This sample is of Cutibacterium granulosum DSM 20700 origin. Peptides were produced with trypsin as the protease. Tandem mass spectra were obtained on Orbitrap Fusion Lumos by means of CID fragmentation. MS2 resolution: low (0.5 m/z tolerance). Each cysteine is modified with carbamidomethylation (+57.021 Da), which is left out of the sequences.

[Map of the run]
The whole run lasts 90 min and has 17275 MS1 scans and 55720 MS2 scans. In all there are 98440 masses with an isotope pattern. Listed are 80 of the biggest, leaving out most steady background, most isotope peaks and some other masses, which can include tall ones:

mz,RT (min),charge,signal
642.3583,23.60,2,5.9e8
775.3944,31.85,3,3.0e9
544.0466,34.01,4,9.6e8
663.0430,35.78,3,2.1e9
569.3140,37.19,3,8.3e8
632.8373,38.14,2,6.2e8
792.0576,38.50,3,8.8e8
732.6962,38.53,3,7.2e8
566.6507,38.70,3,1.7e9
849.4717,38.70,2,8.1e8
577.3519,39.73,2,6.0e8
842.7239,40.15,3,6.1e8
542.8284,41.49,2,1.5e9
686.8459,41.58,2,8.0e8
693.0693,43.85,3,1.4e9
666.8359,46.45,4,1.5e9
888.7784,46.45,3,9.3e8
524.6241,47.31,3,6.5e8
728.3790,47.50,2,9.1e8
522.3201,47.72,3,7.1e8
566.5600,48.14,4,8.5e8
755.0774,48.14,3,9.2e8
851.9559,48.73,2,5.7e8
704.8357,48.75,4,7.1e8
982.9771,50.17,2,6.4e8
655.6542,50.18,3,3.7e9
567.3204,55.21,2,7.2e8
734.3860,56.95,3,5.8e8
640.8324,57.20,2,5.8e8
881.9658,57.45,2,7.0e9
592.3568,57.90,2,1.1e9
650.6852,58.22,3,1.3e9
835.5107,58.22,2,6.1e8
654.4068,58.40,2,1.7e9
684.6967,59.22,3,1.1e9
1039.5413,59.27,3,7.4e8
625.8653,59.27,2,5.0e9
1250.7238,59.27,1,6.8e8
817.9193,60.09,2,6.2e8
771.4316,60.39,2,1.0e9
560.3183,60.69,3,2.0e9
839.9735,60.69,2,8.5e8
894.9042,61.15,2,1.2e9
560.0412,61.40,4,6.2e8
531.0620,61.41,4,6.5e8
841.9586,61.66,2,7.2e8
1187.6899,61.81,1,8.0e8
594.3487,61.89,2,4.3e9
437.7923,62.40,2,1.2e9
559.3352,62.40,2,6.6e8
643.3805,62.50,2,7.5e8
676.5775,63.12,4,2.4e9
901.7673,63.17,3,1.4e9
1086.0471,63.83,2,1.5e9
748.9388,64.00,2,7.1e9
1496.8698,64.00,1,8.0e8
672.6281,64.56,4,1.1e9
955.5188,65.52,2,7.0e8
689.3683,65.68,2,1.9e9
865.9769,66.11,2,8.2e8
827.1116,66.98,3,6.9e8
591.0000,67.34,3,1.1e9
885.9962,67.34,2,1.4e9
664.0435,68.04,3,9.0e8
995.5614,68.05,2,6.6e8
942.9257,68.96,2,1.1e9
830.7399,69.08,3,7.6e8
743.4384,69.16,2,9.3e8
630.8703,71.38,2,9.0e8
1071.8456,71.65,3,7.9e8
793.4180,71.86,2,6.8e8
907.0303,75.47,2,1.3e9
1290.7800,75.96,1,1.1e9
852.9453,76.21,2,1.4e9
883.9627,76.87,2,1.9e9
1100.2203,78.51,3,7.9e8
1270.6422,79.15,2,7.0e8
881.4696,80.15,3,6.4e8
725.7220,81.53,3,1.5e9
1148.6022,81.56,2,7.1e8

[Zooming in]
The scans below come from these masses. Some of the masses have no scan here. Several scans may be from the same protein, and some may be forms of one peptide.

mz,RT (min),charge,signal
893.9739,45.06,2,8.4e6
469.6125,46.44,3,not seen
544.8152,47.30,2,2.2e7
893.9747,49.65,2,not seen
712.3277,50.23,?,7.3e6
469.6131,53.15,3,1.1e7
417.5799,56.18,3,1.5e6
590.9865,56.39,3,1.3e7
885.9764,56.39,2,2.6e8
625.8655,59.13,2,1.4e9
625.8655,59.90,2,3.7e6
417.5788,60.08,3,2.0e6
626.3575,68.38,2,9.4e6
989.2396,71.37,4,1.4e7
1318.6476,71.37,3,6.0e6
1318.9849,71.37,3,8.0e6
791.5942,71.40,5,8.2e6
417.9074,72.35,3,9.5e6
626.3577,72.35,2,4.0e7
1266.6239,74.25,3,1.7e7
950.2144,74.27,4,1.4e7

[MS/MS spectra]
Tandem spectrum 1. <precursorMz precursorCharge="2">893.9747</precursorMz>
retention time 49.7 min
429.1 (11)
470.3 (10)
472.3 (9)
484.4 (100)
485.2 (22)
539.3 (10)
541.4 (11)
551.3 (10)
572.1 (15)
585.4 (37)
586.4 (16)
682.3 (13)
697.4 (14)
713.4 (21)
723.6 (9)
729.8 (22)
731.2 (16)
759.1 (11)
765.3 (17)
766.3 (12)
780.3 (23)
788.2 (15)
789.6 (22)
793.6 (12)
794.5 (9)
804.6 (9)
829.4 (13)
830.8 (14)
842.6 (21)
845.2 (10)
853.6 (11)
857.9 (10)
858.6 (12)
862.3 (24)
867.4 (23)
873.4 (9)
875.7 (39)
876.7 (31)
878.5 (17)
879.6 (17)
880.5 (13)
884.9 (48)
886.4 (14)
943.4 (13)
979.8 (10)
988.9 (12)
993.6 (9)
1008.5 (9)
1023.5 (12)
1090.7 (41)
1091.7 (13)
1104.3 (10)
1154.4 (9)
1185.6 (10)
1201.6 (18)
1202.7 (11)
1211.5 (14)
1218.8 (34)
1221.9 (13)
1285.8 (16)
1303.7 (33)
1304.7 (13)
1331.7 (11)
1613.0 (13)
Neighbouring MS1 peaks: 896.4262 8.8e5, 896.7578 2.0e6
Labelled peaks:
y4 484.4
y5 +T 585.4
y6 +Q 713.4
y7 +E 842.6
y9 +TM(+15.99) 1090.7
y10 +Q 1218.8
y11 +L 1331.7
y13(2+) +DQ 788.2
b6 697.4
b11 1303.7
b14 +PLV 1613.0
y10-NH3 1201.6
b5-H2O 551.3
b10-NH3 1185.6
b11-H2O 1285.8
a5 541.4
precursor-H2O(2+) 884.9
y4 M+1 485.2
y5 M+1 586.4
y9 M+1 1091.7
b11 M+1 1304.7
First choice: LVDQLQTM(+15.99)EQTPLVR
Estimated confidence: 0.99
Source protein: Pyruvate-flavodoxin oxidoreductase (L860_08700, A0A9X5R0A4)

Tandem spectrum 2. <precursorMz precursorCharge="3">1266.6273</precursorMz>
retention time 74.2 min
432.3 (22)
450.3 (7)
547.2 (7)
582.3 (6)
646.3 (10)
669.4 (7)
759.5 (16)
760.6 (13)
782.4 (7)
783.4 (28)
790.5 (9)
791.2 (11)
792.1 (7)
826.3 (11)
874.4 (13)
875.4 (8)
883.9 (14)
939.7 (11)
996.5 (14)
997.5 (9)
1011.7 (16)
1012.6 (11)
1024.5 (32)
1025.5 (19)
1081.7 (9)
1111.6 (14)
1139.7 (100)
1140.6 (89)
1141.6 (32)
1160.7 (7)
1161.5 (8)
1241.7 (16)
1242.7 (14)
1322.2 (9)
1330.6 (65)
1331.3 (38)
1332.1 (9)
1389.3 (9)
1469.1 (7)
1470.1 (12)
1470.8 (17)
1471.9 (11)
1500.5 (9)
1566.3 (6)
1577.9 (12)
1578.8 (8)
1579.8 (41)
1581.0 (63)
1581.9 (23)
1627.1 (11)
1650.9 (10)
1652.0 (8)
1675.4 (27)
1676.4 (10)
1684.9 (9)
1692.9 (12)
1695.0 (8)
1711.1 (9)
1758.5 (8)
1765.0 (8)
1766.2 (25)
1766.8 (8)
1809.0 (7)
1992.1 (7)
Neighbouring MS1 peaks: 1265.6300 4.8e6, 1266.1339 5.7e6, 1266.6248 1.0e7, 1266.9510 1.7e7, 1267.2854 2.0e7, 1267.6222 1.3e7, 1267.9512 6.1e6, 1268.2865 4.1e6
Labelled peaks:
y3 +QER 432.3
y4 +D 547.2
y5 +V 646.3
y6 +L 759.5
y7 +D 874.4
y8 +H 1011.7
y9 +E 1140.6
y10 +T 1241.7
y13 +PQL 1579.8
y13(2+) 790.5
y14 +A 1650.9
y14(2+) 826.3
y15 +N 1765.0
y16(2+) +L 939.7
y20(2+) 1160.7
y23(2+) +PEL 1330.6
b4 450.3
b7 +MSD 783.4
b9 +QL 1024.5
b10 +D 1139.7
b14 1577.9
b15 +D 1692.9
y7 M+1 875.4
y8 M+1 1012.6
b9 M+1 1025.5
y9 M+1 1141.6
y10 M+1 1242.7
b14 M+1 1578.8
y14 M+1 1652.0
First choice: HLQAMSDQLDPELVDDLLNAPQLTEHDLVDQER
Estimated confidence: 0.90
Source protein: Pyruvate-flavodoxin oxidoreductase (L860_08700, A0A9X5R0A4)

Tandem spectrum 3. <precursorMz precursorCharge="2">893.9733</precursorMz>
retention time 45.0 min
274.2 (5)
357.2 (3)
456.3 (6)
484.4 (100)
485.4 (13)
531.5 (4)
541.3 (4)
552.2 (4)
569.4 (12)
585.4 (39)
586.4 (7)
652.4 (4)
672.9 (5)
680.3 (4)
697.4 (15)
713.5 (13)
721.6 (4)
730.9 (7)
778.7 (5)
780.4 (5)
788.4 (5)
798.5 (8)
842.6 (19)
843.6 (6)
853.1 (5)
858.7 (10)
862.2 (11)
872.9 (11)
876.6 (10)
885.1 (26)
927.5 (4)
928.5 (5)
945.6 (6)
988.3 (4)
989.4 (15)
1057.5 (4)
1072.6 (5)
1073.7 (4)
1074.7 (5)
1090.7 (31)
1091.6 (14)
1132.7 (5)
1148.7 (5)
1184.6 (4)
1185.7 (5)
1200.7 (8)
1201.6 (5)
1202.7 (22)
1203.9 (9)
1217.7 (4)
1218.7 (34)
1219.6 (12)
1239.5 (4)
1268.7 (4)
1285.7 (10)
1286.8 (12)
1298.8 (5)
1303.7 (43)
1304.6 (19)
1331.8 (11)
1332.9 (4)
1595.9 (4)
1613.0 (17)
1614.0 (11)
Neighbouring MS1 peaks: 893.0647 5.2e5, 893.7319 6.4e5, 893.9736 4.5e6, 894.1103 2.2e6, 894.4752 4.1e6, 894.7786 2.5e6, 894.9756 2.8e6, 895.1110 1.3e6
The same precursor as scan 1, but 5 min earlier. Recurring here: that scan's b14, y4, y5, y6, y7, y9, y10 and y11.
Labelled peaks:
y2 +VR 274.2
y4 +PL 484.4
y5 +T 585.4
y6 +Q 713.5
y7 +E 842.6
y8 +M(+15.99) 989.4
y9 +T 1090.7
y10 +Q 1218.7
y11 +L 1331.8
b4 456.3
b5 +L 569.4
b6 +Q 697.4
b7 +T 798.5
b8 +M(+15.99) 945.6
b9 +E 1074.7
b10 +Q 1202.7
b11 +T 1303.7
b14 +PLV 1613.0
y9-H2O 1072.6
y10-H2O 1200.7
y12-H2O(2+) 721.6
b6-NH3 680.3
b7-H2O 780.4
b8-H2O 927.5
b8-NH3 928.5
b9-NH3 1057.5
b10-H2O 1184.6
b10-NH3 1185.7
b11-H2O 1285.7
b11-NH3 1286.8
b14-NH3 1595.9
a5 541.3
precursor-H2O(2+) 885.1
y4 M+1 485.4
y5 M+1 586.4
y7 M+1 843.6
y9 M+1 1091.6
b10 M+1 1203.9
y10 M+1 1219.6
b11 M+1 1304.6
y11 M+1 1332.9
b14 M+1 1614.0
First choice: LVDQLQTM(+15.99)EQTPLVR
Estimated confidence: 0.99
Source protein: Pyruvate-flavodoxin oxidoreductase (L860_08700, A0A9X5R0A4)

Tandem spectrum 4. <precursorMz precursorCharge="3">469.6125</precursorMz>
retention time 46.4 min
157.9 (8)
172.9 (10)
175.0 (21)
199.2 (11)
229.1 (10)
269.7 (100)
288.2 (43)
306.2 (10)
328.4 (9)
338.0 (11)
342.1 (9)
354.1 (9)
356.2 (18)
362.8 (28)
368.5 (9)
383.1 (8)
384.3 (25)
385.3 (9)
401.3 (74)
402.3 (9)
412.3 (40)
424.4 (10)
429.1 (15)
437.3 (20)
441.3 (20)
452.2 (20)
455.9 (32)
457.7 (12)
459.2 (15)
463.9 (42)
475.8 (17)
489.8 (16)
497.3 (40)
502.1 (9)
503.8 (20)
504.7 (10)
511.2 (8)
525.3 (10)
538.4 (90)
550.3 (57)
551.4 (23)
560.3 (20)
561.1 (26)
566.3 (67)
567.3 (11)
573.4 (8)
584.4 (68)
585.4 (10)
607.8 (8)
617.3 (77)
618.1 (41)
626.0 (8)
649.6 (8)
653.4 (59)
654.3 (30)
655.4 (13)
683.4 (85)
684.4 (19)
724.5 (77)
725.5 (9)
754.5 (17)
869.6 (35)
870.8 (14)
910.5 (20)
Labelled peaks:
y1 +R 175.0
y2 +L 288.2
y3 +L 401.3
y4 +H 538.4
y4(2+) 269.7
y5 +D 653.4
y6 +A 724.5
y6(2+) 362.8
y7(2+) +V 412.3
y8 +S 910.5
y8(2+) 455.9
y11(2+) +NLL 626.0
b3 +RNL 384.3
b4 +L 497.3
b5 +S 584.4
b6 +V 683.4
b7 +A 754.5
b8 +D 869.6
b9(2+) +H 503.8
b5-H2O 566.3
a3 356.2
y9(3+) or b6(2+) 342.1
precursor-H2O(3+) 463.9
b3 M+1 385.3
y3 M+1 402.3
b5 M+1 585.4
y5 M+1 654.3
b6 M+1 684.4
y6 M+1 725.5
b8 M+1 870.8
First choice: RNLLSVADHLLR
Estimated confidence: 0.99
Source protein: Pyruvate-flavodoxin oxidoreductase (L860_08700, A0A9X5R0A4)

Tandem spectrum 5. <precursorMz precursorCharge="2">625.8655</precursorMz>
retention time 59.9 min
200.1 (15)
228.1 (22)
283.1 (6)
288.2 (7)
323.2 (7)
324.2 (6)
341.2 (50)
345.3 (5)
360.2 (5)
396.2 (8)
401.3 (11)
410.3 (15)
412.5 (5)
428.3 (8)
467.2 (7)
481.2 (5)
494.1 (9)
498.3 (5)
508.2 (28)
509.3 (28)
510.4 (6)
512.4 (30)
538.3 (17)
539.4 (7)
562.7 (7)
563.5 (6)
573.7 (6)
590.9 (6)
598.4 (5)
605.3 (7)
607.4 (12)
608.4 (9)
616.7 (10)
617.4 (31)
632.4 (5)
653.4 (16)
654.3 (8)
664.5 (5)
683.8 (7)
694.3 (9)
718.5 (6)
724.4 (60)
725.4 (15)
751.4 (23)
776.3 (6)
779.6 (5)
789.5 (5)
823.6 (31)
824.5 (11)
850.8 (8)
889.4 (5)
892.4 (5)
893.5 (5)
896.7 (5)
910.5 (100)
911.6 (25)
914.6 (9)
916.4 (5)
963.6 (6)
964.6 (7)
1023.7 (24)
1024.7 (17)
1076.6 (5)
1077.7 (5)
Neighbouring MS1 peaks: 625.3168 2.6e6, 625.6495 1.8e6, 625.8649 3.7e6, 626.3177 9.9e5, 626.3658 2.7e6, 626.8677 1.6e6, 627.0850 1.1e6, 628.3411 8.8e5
Relative to scan 4, the neutral mass is about 156.10 Da lighter. Shared peaks include that scan's y2, y3, y4, y5, y6 and y8. Shifted by that mass: that scan's b3 to 228.1 (b2 here), b4 to 341.2 (b3 here), b5 to 428.3 (b4 here), b7 to 598.4 (b6 here).
Labelled peaks:
y2 +LR 288.2
y3 +L 401.3
y4 +H 538.3
y5 +D 653.4
y6 +A 724.4
y7 +V 823.6
y8 +S 910.5
y9 +L 1023.7
y9(2+) 512.4
b2 +NL 228.1
b3 +L 341.2
b4 +S 428.3
b6 +VA 598.4
b9 +DHL 963.6
b10 +L 1076.6
y8-NH3 893.5
b3-H2O 323.2
b4-H2O 410.3
a2 200.1
y4 M+1 539.4
y5 M+1 654.3
y6 M+1 725.4
y7 M+1 824.5
y8 M+1 911.6
y9 M+1 1024.7
First choice: NLLSVADHLLR
Estimated confidence: 0.99
Source protein: Pyruvate-flavodoxin oxidoreductase (L860_08700, A0A9X5R0A4)

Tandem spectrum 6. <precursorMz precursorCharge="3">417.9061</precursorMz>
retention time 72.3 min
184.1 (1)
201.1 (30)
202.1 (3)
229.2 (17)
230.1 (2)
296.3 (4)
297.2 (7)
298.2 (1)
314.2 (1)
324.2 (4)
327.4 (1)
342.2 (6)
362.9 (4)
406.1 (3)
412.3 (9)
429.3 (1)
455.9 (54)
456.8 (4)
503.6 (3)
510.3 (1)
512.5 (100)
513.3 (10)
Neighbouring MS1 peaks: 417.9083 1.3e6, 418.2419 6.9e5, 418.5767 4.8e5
Against scan 4, this peptide measures about 155.12 Da lighter. Recurring here: scan 4's y6(2+) and y8(2+). Moved by the same mass: that scan's b3 to 229.2 (b2 here), b4 to 342.2 (b3 here).
Labelled peaks:
y6(2+) 362.9
y8(2+) +SV 455.9
y9(2+) +L 512.5
b2 +N(+0.98)L 229.2
b3 +L 342.2
b3-H2O 324.2
a2 201.1
First choice: N(+0.98)LLSVADHLLR
Estimated confidence: 0.98
Source protein: Pyruvate-flavodoxin oxidoreductase (L860_08700, A0A9X5R0A4)

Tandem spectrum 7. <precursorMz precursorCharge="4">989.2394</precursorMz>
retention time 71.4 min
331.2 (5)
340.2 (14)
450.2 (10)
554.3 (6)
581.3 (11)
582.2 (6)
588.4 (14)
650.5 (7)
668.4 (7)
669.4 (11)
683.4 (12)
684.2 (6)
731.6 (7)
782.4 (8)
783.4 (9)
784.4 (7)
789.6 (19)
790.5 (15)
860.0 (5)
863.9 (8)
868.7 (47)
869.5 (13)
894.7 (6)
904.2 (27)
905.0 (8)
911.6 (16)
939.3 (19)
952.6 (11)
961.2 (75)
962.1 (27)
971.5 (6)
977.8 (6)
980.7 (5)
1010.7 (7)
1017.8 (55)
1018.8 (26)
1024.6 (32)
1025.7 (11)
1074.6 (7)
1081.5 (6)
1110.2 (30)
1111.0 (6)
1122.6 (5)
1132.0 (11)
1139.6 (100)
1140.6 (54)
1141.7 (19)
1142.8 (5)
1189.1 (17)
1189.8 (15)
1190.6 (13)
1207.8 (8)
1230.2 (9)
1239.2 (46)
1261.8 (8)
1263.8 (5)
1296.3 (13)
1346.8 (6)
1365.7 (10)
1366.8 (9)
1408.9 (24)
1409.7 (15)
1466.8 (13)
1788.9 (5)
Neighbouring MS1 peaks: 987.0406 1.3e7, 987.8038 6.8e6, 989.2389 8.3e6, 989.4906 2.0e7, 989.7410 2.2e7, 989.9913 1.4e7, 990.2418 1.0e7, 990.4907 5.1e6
Against scan 2, this peptide measures about 156.07 Da heavier. Shared peaks include that scan's b4, b7, b9 and b10. Shifted by that mass, divided by the ion's charge: scan 2's y3 to 588.4 (y4 here), y13(2+) to 868.7 (y14(2+) here).
Labelled peaks:
y2 +RR 331.2
y4 +QE 588.4
y14(2+) 868.7
y19(2+) 1132.0
y20(2+) +D 1189.1
y22(3+) +LV 863.9
y24(3+) +PE 939.3
y25(3+) +D 977.8
b4 450.2
b5 +M 581.3
b6 +S 668.4
b7 +D 783.4
b8 +Q 911.6
b9 +L 1024.6
b10 +D 1139.6
b12 +PE 1365.7
b12(2+) 683.4
b14(2+) +LV 789.6
b17(2+) +DDL 961.2
b20(2+) +LNA 1110.2
b6-H2O 650.5
y15(2+) or b16(2+) 904.2
y17(2+) or b18(2+) 1017.8
b9 M+1 1025.7
b10 M+1 1140.6
b12 M+1 1366.8
First choice: HLQAMSDQLDPELVDDLLNAPQLTEHDLVDQERR
Estimated confidence: 0.99
Source protein: Pyruvate-flavodoxin oxidoreductase (L860_08700, A0A9X5R0A4)

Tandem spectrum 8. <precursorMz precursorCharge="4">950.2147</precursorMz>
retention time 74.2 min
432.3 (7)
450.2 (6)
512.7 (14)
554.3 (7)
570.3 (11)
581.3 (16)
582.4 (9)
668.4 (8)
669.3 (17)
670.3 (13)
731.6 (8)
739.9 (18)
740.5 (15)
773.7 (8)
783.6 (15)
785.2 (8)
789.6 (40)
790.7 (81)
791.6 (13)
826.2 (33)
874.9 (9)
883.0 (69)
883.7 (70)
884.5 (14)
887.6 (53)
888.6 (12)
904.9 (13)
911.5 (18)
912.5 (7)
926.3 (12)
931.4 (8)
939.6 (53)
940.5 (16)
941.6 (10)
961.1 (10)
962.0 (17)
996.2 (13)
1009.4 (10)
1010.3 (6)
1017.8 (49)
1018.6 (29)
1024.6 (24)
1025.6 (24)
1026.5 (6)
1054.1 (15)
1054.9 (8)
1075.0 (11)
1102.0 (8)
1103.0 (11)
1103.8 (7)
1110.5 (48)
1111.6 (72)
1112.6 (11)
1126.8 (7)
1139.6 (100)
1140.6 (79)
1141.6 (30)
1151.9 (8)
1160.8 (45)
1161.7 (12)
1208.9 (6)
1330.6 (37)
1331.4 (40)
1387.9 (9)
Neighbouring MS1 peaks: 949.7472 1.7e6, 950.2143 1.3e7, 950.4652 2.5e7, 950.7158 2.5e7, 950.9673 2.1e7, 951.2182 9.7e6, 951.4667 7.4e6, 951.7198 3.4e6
The same neutral mass as scan 2, at another charge and at about the same time. The peaks in common include scan 2's b9, b10, y9, y13(2+), y14(2+), y16(2+), y20(2+) and y23(2+).
Labelled peaks:
y9 1140.6
y13(2+) 790.7
y14(2+) +A 826.2
y15(2+) +N 883.0
y16(2+) +L 939.6
y17(2+) +L 996.2
y20(2+) +VDD 1160.8
y23(2+) +PEL 1330.6
y23(3+) 887.6
y24(2+) +D 1387.9
b4 450.2
b5 +M 581.3
b6 +S 668.4
b8 +DQ 911.5
b9 +L 1024.6
b10 +D 1139.6
b10(2+) 570.3
b13(2+) +PEL 739.9
b14(2+) +V 789.6
b17(2+) +DDL 961.1
b18(2+) +L 1017.8
b19(2+) +N 1075.0
b20(2+) +A 1110.5
b8 M+1 912.5
y9 M+1 1141.6
First choice: HLQAMSDQLDPELVDDLLNAPQLTEHDLVDQER
Estimated confidence: 0.99
Source protein: Pyruvate-flavodoxin oxidoreductase (L860_08700, A0A9X5R0A4)

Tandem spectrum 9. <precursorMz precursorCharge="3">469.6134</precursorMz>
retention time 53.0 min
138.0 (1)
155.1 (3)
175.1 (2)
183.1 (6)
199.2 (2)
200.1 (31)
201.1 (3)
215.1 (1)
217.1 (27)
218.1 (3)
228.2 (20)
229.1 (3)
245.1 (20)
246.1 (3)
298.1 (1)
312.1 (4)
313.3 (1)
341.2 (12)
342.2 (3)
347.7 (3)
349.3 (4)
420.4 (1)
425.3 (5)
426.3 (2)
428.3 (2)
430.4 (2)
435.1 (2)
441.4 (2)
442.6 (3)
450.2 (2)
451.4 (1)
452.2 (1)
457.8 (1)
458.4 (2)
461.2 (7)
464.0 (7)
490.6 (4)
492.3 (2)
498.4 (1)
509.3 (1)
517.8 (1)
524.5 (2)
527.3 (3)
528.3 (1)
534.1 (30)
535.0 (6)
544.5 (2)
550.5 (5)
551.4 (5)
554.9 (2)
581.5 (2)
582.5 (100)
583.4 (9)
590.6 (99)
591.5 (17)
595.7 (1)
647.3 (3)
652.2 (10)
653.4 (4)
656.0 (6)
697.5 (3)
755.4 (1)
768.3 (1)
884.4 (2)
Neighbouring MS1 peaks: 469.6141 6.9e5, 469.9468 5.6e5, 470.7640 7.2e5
Compared with scan 5, this peptide measures about 156.10 Da heavier. The peaks in common include that scan's b2 and b3. Moved by the same mass, divided by the ion's charge: scan 5's y9(2+) to 590.6 (y10(2+) here).
Labelled peaks:
y1 +R 175.1
y5(2+) 347.7
y8(2+) +VAD 490.6
y9(2+) +S 534.1
y10(2+) +L 590.6
b2 +NL 228.2
b3 +L 341.2
b5 +SV 527.3
a2 200.1
First choice: NLLSVADHLLRR
Estimated confidence: 0.99
Source protein: Pyruvate-flavodoxin oxidoreductase (L860_08700, A0A9X5R0A4)

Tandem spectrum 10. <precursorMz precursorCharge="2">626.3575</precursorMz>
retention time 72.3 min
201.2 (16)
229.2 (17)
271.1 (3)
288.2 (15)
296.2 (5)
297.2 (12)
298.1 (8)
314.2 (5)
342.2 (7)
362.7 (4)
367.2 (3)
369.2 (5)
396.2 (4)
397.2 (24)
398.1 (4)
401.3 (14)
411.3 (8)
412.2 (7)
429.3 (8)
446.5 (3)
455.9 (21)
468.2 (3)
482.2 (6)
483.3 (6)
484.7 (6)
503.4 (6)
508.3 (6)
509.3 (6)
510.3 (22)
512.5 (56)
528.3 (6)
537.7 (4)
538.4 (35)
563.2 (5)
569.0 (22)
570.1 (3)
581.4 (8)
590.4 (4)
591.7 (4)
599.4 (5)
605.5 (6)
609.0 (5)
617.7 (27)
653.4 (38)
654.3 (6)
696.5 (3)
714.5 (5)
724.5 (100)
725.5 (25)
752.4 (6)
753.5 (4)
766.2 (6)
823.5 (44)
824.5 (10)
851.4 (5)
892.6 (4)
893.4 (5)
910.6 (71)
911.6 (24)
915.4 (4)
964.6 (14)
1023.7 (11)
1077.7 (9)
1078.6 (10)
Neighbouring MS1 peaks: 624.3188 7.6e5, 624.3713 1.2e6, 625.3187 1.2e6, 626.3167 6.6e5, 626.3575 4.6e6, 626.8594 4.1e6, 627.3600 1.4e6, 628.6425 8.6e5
Same neutral mass as scan 6, at another charge and at about the same time. Recurring here: scan 6's b2, b3, y8(2+) and y9(2+).
Labelled peaks:
y2 +LR 288.2
y4 +HL 538.4
y5 +D 653.4
y6 +A 724.5
y7 +V 823.5
y8 +S 910.6
y8(2+) 455.9
y9 +L 1023.7
y9(2+) 512.5
y10(2+) +L 569.0
b2 +N(+0.98)L 229.2
b3 +L 342.2
b4 +S 429.3
b5 +V 528.3
b6 +A 599.4
b7 +D 714.5
b8 +H 851.4
b9 +L 964.6
b10 +L 1077.7
y8-H2O 892.6
b4-H2O 411.3
b5-H2O 510.3
b6-H2O 581.4
b7-H2O 696.5
a2 201.2
a3 314.2
y3 or a4 401.3
precursor-H2O(2+) 617.7
y5 M+1 654.3
y6 M+1 725.5
y7 M+1 824.5
y8 M+1 911.6
First choice: N(+0.98)LLSVADHLLR
Estimated confidence: 0.99
Source protein: Pyruvate-flavodoxin oxidoreductase (L860_08700, A0A9X5R0A4)

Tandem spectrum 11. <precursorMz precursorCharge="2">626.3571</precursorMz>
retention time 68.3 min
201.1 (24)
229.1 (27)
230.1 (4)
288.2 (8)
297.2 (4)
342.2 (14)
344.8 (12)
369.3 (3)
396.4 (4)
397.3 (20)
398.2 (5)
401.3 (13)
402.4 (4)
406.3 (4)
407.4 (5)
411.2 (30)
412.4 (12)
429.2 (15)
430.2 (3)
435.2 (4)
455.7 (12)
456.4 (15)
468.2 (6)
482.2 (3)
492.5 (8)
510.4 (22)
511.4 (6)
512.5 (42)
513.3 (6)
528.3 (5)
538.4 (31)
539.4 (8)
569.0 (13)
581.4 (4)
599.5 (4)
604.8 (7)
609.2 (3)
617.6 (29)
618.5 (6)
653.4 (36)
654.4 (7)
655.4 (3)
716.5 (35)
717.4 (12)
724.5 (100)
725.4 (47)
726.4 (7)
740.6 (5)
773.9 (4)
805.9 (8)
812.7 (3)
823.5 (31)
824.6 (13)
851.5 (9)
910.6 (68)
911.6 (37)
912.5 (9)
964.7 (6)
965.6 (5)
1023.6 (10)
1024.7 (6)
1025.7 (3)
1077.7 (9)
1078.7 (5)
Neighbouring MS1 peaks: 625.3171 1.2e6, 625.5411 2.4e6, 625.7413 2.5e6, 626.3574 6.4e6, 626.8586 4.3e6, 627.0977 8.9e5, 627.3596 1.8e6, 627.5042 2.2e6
The same precursor as scan 10, but 4 min earlier. Shared peaks include that scan's y5, y6, y7, y8, y8(2+), y9, y9(2+) and y10(2+).
Labelled peaks:
y2 +LR 288.2
y3 +L 401.3
y4 +H 538.4
y5 +D 653.4
y6 +A 724.5
y7 +V 823.5
y8 +S 910.6
y8(2+) 455.7
y9 +L 1023.6
y9(2+) 512.5
y10(2+) +L 569.0
b2 +N(+0.98)L 229.1
b3 +L 342.2
b4 +S 429.2
b5 +V 528.3
b6 +A 599.5
b8 +DH 851.5
b9 +L 964.7
b10 +L 1077.7
b4-H2O 411.2
b5-H2O 510.4
b6-H2O 581.4
a2 201.1
precursor-H2O(2+) 617.6
y3 M+1 402.4
b4 M+1 430.2
y4 M+1 539.4
y5 M+1 654.4
y6 M+1 725.4
y7 M+1 824.6
y8 M+1 911.6
y9 M+1 1024.7
b10 M+1 1078.7
First choice: N(+0.98)LLSVADHLLR
Estimated confidence: 0.99
Source protein: Pyruvate-flavodoxin oxidoreductase (L860_08700, A0A9X5R0A4)

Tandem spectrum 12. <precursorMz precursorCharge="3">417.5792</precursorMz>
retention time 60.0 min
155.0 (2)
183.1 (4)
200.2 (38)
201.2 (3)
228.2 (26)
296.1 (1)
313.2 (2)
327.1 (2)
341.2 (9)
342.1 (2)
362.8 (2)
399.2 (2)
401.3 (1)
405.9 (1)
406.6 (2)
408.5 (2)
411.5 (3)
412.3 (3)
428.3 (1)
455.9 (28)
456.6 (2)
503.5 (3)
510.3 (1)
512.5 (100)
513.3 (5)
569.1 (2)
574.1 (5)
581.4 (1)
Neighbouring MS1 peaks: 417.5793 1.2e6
The same neutral mass as scan 5, in a different charge state and at about the same time. The peaks in common include scan 5's b2, b3 and y9(2+).
Labelled peaks:
y6(2+) 362.8
y7(2+) +V 412.3
y8(2+) +S 455.9
y9(2+) +L 512.5
b2 +NL 228.2
b3 +L 341.2
y9-H2O(2+) 503.5
a2 200.2
First choice: NLLSVADHLLR
Estimated confidence: 0.99
Source protein: Pyruvate-flavodoxin oxidoreductase (L860_08700, A0A9X5R0A4)

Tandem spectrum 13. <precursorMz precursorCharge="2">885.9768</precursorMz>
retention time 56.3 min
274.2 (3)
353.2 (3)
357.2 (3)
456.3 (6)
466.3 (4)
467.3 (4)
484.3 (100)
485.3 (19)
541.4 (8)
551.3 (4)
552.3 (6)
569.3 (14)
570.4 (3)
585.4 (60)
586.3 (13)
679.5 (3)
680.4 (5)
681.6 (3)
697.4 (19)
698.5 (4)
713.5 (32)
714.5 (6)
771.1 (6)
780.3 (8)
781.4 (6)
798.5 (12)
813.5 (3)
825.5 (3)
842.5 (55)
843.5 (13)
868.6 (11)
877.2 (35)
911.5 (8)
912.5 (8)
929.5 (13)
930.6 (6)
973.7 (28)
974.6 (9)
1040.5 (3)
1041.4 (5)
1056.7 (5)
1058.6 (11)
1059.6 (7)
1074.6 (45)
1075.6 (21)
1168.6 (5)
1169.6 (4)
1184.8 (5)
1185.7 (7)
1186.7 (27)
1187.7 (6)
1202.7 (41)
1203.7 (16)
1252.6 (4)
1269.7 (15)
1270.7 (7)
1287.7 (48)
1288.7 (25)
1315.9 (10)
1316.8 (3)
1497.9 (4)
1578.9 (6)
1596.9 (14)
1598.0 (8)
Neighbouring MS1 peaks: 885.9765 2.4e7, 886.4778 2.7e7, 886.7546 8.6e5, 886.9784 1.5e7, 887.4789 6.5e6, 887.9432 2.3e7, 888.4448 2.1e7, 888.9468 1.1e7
Compared with scan 3, this peptide measures about 15.99 Da lighter. Recurring here: that scan's b5, b6, b7, y2, y4, y5, y6 and y7. Moved by the same mass: that scan's b8 to 929.5, b9 to 1058.6, b10 to 1186.7, b11 to 1287.7, b14 to 1596.9.
Labelled peaks:
y2 +VR 274.2
y4 +PL 484.3
y5 +T 585.4
y6 +Q 713.5
y7 +E 842.5
y8 +M 973.7
y9 +T 1074.6
y10 +Q 1202.7
y11 +L 1315.9
b4 456.3
b5 +L 569.3
b6 +Q 697.4
b7 +T 798.5
b8 +M 929.5
b9 +E 1058.6
b10 +Q 1186.7
b11 +T 1287.7
b13 +PL 1497.9
b14 +V 1596.9
y4-H2O 466.3
y7-NH3 825.5
y9-H2O 1056.7
y10-H2O 1184.8
y10-NH3 1185.7
b5-H2O 551.3
b5-NH3 552.3
b6-H2O 679.5
b6-NH3 680.4
b8-H2O 911.5
b9-H2O 1040.5
b10-H2O 1168.6
b11-H2O 1269.7
b14-H2O 1578.9
a5 541.4
precursor-H2O(2+) 877.2
y4 M+1 485.3
b5 M+1 570.4
y5 M+1 586.3
b6-NH3 M+1 681.6
b6 M+1 698.5
y6 M+1 714.5
y7 M+1 843.5
b8 M+1 930.6
y8 M+1 974.6
b9 M+1 1059.6
y9 M+1 1075.6
b10 M+1 1187.7
y10 M+1 1203.7
b11 M+1 1288.7
y11 M+1 1316.8
b14 M+1 1598.0
First choice: LVDQLQTMEQTPLVR
Estimated confidence: 0.99
Source protein: Pyruvate-flavodoxin oxidoreductase (L860_08700, A0A9X5R0A4)

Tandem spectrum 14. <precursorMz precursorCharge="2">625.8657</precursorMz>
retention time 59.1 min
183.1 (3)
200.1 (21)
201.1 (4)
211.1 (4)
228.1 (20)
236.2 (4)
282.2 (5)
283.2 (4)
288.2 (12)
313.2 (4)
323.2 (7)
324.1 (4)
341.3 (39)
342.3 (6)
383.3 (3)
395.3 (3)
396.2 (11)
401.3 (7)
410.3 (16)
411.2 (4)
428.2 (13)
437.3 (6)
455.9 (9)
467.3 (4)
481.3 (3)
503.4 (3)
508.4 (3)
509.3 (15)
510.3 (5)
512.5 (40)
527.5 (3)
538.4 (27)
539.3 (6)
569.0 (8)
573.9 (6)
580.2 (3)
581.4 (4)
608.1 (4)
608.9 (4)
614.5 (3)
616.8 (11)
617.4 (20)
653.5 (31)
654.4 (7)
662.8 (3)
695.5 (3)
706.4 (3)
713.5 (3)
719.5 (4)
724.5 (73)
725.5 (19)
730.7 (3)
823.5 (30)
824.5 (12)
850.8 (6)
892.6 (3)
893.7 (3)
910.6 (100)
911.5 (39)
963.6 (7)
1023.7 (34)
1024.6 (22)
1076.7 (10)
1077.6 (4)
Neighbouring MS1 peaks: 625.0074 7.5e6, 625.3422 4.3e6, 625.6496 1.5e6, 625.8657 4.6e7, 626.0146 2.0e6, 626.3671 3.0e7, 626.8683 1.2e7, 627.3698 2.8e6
The same precursor as scan 5. The peaks in common include scan 5's y3, y4, y5, y6, y7, y8, y9 and y9(2+).
Labelled peaks:
y2 +LR 288.2
y3 +L 401.3
y4 +H 538.4
y5 +D 653.5
y6 +A 724.5
y7 +V 823.5
y8 +S 910.6
y8(2+) 455.9
y9 +L 1023.7
y9(2+) 512.5
y10(2+) +L 569.0
b2 +NL 228.1
b3 +L 341.3
b4 +S 428.2
b5 +V 527.5
b7 +AD 713.5
b9 +HL 963.6
b10 +L 1076.7
y3-H2O 383.3
y6-H2O 706.4
y8-H2O 892.6
b2-NH3 211.1
b3-H2O 323.2
b4-H2O 410.3
b5-H2O 509.3
b6-NH3 581.4
b7-H2O 695.5
a2 200.1
a3 313.2
precursor-H2O(2+) 616.8
y4 M+1 539.3
y5 M+1 654.4
y6 M+1 725.5
y7 M+1 824.5
y8 M+1 911.5
y9 M+1 1024.6
b10 M+1 1077.6
First choice: NLLSVADHLLR
Estimated confidence: 0.99
Source protein: Pyruvate-flavodoxin oxidoreductase (L860_08700, A0A9X5R0A4)

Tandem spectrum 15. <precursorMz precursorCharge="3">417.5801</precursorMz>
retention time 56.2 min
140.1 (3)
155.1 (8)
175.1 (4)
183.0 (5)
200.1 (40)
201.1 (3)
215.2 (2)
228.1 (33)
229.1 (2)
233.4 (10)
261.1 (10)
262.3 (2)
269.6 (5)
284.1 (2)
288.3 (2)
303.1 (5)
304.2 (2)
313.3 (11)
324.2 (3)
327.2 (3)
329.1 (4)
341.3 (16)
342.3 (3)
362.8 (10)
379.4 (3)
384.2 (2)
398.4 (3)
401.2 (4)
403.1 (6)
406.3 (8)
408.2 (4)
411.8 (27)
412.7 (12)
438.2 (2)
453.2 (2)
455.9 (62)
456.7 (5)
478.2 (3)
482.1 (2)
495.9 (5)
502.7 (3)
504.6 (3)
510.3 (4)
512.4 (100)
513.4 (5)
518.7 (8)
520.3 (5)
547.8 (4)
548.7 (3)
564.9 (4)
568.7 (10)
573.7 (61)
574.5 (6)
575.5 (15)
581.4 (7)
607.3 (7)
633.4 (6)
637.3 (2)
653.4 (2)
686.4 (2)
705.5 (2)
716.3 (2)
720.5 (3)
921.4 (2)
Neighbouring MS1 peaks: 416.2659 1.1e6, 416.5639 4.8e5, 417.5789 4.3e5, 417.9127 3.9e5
Same neutral mass as scan 14, in a different charge state, but 3 min earlier. Recurring here: scan 14's b2, b3, y2, y3, y5, y8(2+), y9(2+) and y10(2+).
Labelled peaks:
y1 +R 175.1
y2 +L 288.3
y3 +L 401.2
y5 +DH 653.4
y5(2+) 327.2
y6(2+) +A 362.8
y8(2+) +SV 455.9
y9(2+) +L 512.4
y10(2+) +L 568.7
b2 +NL 228.1
b3 +L 341.3
b3-NH3 324.2
a2 200.1
a3 313.3
precursor-H2O(3+) 411.8
First choice: NLLSVADHLLR
Estimated confidence: 0.99
Source protein: Pyruvate-flavodoxin oxidoreductase (L860_08700, A0A9X5R0A4)

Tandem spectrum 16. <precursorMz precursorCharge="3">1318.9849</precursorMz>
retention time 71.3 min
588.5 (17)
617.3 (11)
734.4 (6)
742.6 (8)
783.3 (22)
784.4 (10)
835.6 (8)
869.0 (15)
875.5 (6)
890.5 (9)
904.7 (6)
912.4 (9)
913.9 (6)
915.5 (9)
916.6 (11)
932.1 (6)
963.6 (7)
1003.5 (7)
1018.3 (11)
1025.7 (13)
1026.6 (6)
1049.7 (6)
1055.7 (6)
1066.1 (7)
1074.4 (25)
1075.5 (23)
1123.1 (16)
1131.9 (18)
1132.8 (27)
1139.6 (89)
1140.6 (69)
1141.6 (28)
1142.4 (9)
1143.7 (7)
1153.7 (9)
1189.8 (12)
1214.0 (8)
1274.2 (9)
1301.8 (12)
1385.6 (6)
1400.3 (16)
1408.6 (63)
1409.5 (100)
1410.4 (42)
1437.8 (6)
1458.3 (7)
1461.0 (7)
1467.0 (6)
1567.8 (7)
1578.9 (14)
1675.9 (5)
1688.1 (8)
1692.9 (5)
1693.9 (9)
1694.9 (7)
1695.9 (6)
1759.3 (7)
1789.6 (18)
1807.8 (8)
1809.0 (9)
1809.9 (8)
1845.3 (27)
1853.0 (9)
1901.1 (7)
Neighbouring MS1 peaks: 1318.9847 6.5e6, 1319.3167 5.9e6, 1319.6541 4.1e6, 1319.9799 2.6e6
Against scan 7, this peptide measures about 1.00 Da heavier. Recurring here: that scan's b7, b10, y4, y14(2+) and y19(2+).
Labelled peaks:
y4 588.5
y7 +LVD 915.5
y14(2+) 869.0
y17(2+) +LNA 1018.3
y19(2+) +DL 1131.9
y20(2+) +D 1189.8
y24(2+) 1408.6
y29(2+) 1688.1
y32(2+) +QAM 1853.0
b7 783.3
b10 +QLD 1139.6
b15 1692.9
b19(2+) or y18(2+) 1074.4
b7 M+1 784.4
b10 M+1 1140.6
First choice: HLQAMSDQLDPELVDDLLNAPQ(+0.98)LTEHDLVDQERR
Estimated confidence: 0.55
Other candidates: HLQAMSDQLDPELVDDLLNAPQLTEHDLVDQ(+0.98)ERR - 0.15; something else - 0.30
Too few site-determining ions to place the modification firmly.
Source protein: Pyruvate-flavodoxin oxidoreductase (L860_08700, A0A9X5R0A4), if the peptide is right

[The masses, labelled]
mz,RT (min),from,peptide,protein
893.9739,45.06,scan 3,LVDQLQTM(+15.99)EQTPLVR,Pyruvate-flavodoxin oxidoreductase (A0A9X5R0A4)
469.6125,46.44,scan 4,RNLLSVADHLLR,Pyruvate-flavodoxin oxidoreductase (A0A9X5R0A4)
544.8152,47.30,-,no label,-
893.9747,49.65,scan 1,LVDQLQTM(+15.99)EQTPLVR,Pyruvate-flavodoxin oxidoreductase (A0A9X5R0A4)
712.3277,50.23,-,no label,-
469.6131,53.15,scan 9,NLLSVADHLLRR,Pyruvate-flavodoxin oxidoreductase (A0A9X5R0A4)
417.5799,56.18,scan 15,NLLSVADHLLR,Pyruvate-flavodoxin oxidoreductase (A0A9X5R0A4)
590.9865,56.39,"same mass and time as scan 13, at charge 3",LVDQLQTMEQTPLVR,Pyruvate-flavodoxin oxidoreductase (A0A9X5R0A4)
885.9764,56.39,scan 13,LVDQLQTMEQTPLVR,Pyruvate-flavodoxin oxidoreductase (A0A9X5R0A4)
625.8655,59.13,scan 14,NLLSVADHLLR,Pyruvate-flavodoxin oxidoreductase (A0A9X5R0A4)
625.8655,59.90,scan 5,NLLSVADHLLR,Pyruvate-flavodoxin oxidoreductase (A0A9X5R0A4)
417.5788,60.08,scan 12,NLLSVADHLLR,Pyruvate-flavodoxin oxidoreductase (A0A9X5R0A4)
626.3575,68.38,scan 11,N(+0.98)LLSVADHLLR,Pyruvate-flavodoxin oxidoreductase (A0A9X5R0A4)
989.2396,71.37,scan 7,HLQAMSDQLDPELVDDLLNAPQLTEHDLVDQERR,Pyruvate-flavodoxin oxidoreductase (A0A9X5R0A4)
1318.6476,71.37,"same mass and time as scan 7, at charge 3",HLQAMSDQLDPELVDDLLNAPQLTEHDLVDQERR,Pyruvate-flavodoxin oxidoreductase (A0A9X5R0A4)
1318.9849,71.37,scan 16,HLQAMSDQLDPELVDDLLNAPQ(+0.98)LTEHDLVDQERR (uncertain),"Pyruvate-flavodoxin oxidoreductase (A0A9X5R0A4), if the peptide is right"
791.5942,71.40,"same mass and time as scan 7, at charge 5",HLQAMSDQLDPELVDDLLNAPQLTEHDLVDQERR,Pyruvate-flavodoxin oxidoreductase (A0A9X5R0A4)
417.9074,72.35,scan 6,N(+0.98)LLSVADHLLR,Pyruvate-flavodoxin oxidoreductase (A0A9X5R0A4)
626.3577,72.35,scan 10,N(+0.98)LLSVADHLLR,Pyruvate-flavodoxin oxidoreductase (A0A9X5R0A4)
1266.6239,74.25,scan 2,HLQAMSDQLDPELVDDLLNAPQLTEHDLVDQER,Pyruvate-flavodoxin oxidoreductase (A0A9X5R0A4)
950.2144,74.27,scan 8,HLQAMSDQLDPELVDDLLNAPQLTEHDLVDQER,Pyruvate-flavodoxin oxidoreductase (A0A9X5R0A4)

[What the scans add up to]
- Scans 1, 2, 3, 4, 5, 6, 7, 8, 9, 10, 11, 12, 13, 14 and 15: 6 peptides of Pyruvate-flavodoxin oxidoreductase (L860_08700, A0A9X5R0A4). These scans cover residues 903-936 and 940-966 of its 1199 residues. Scan 16 may belong here too.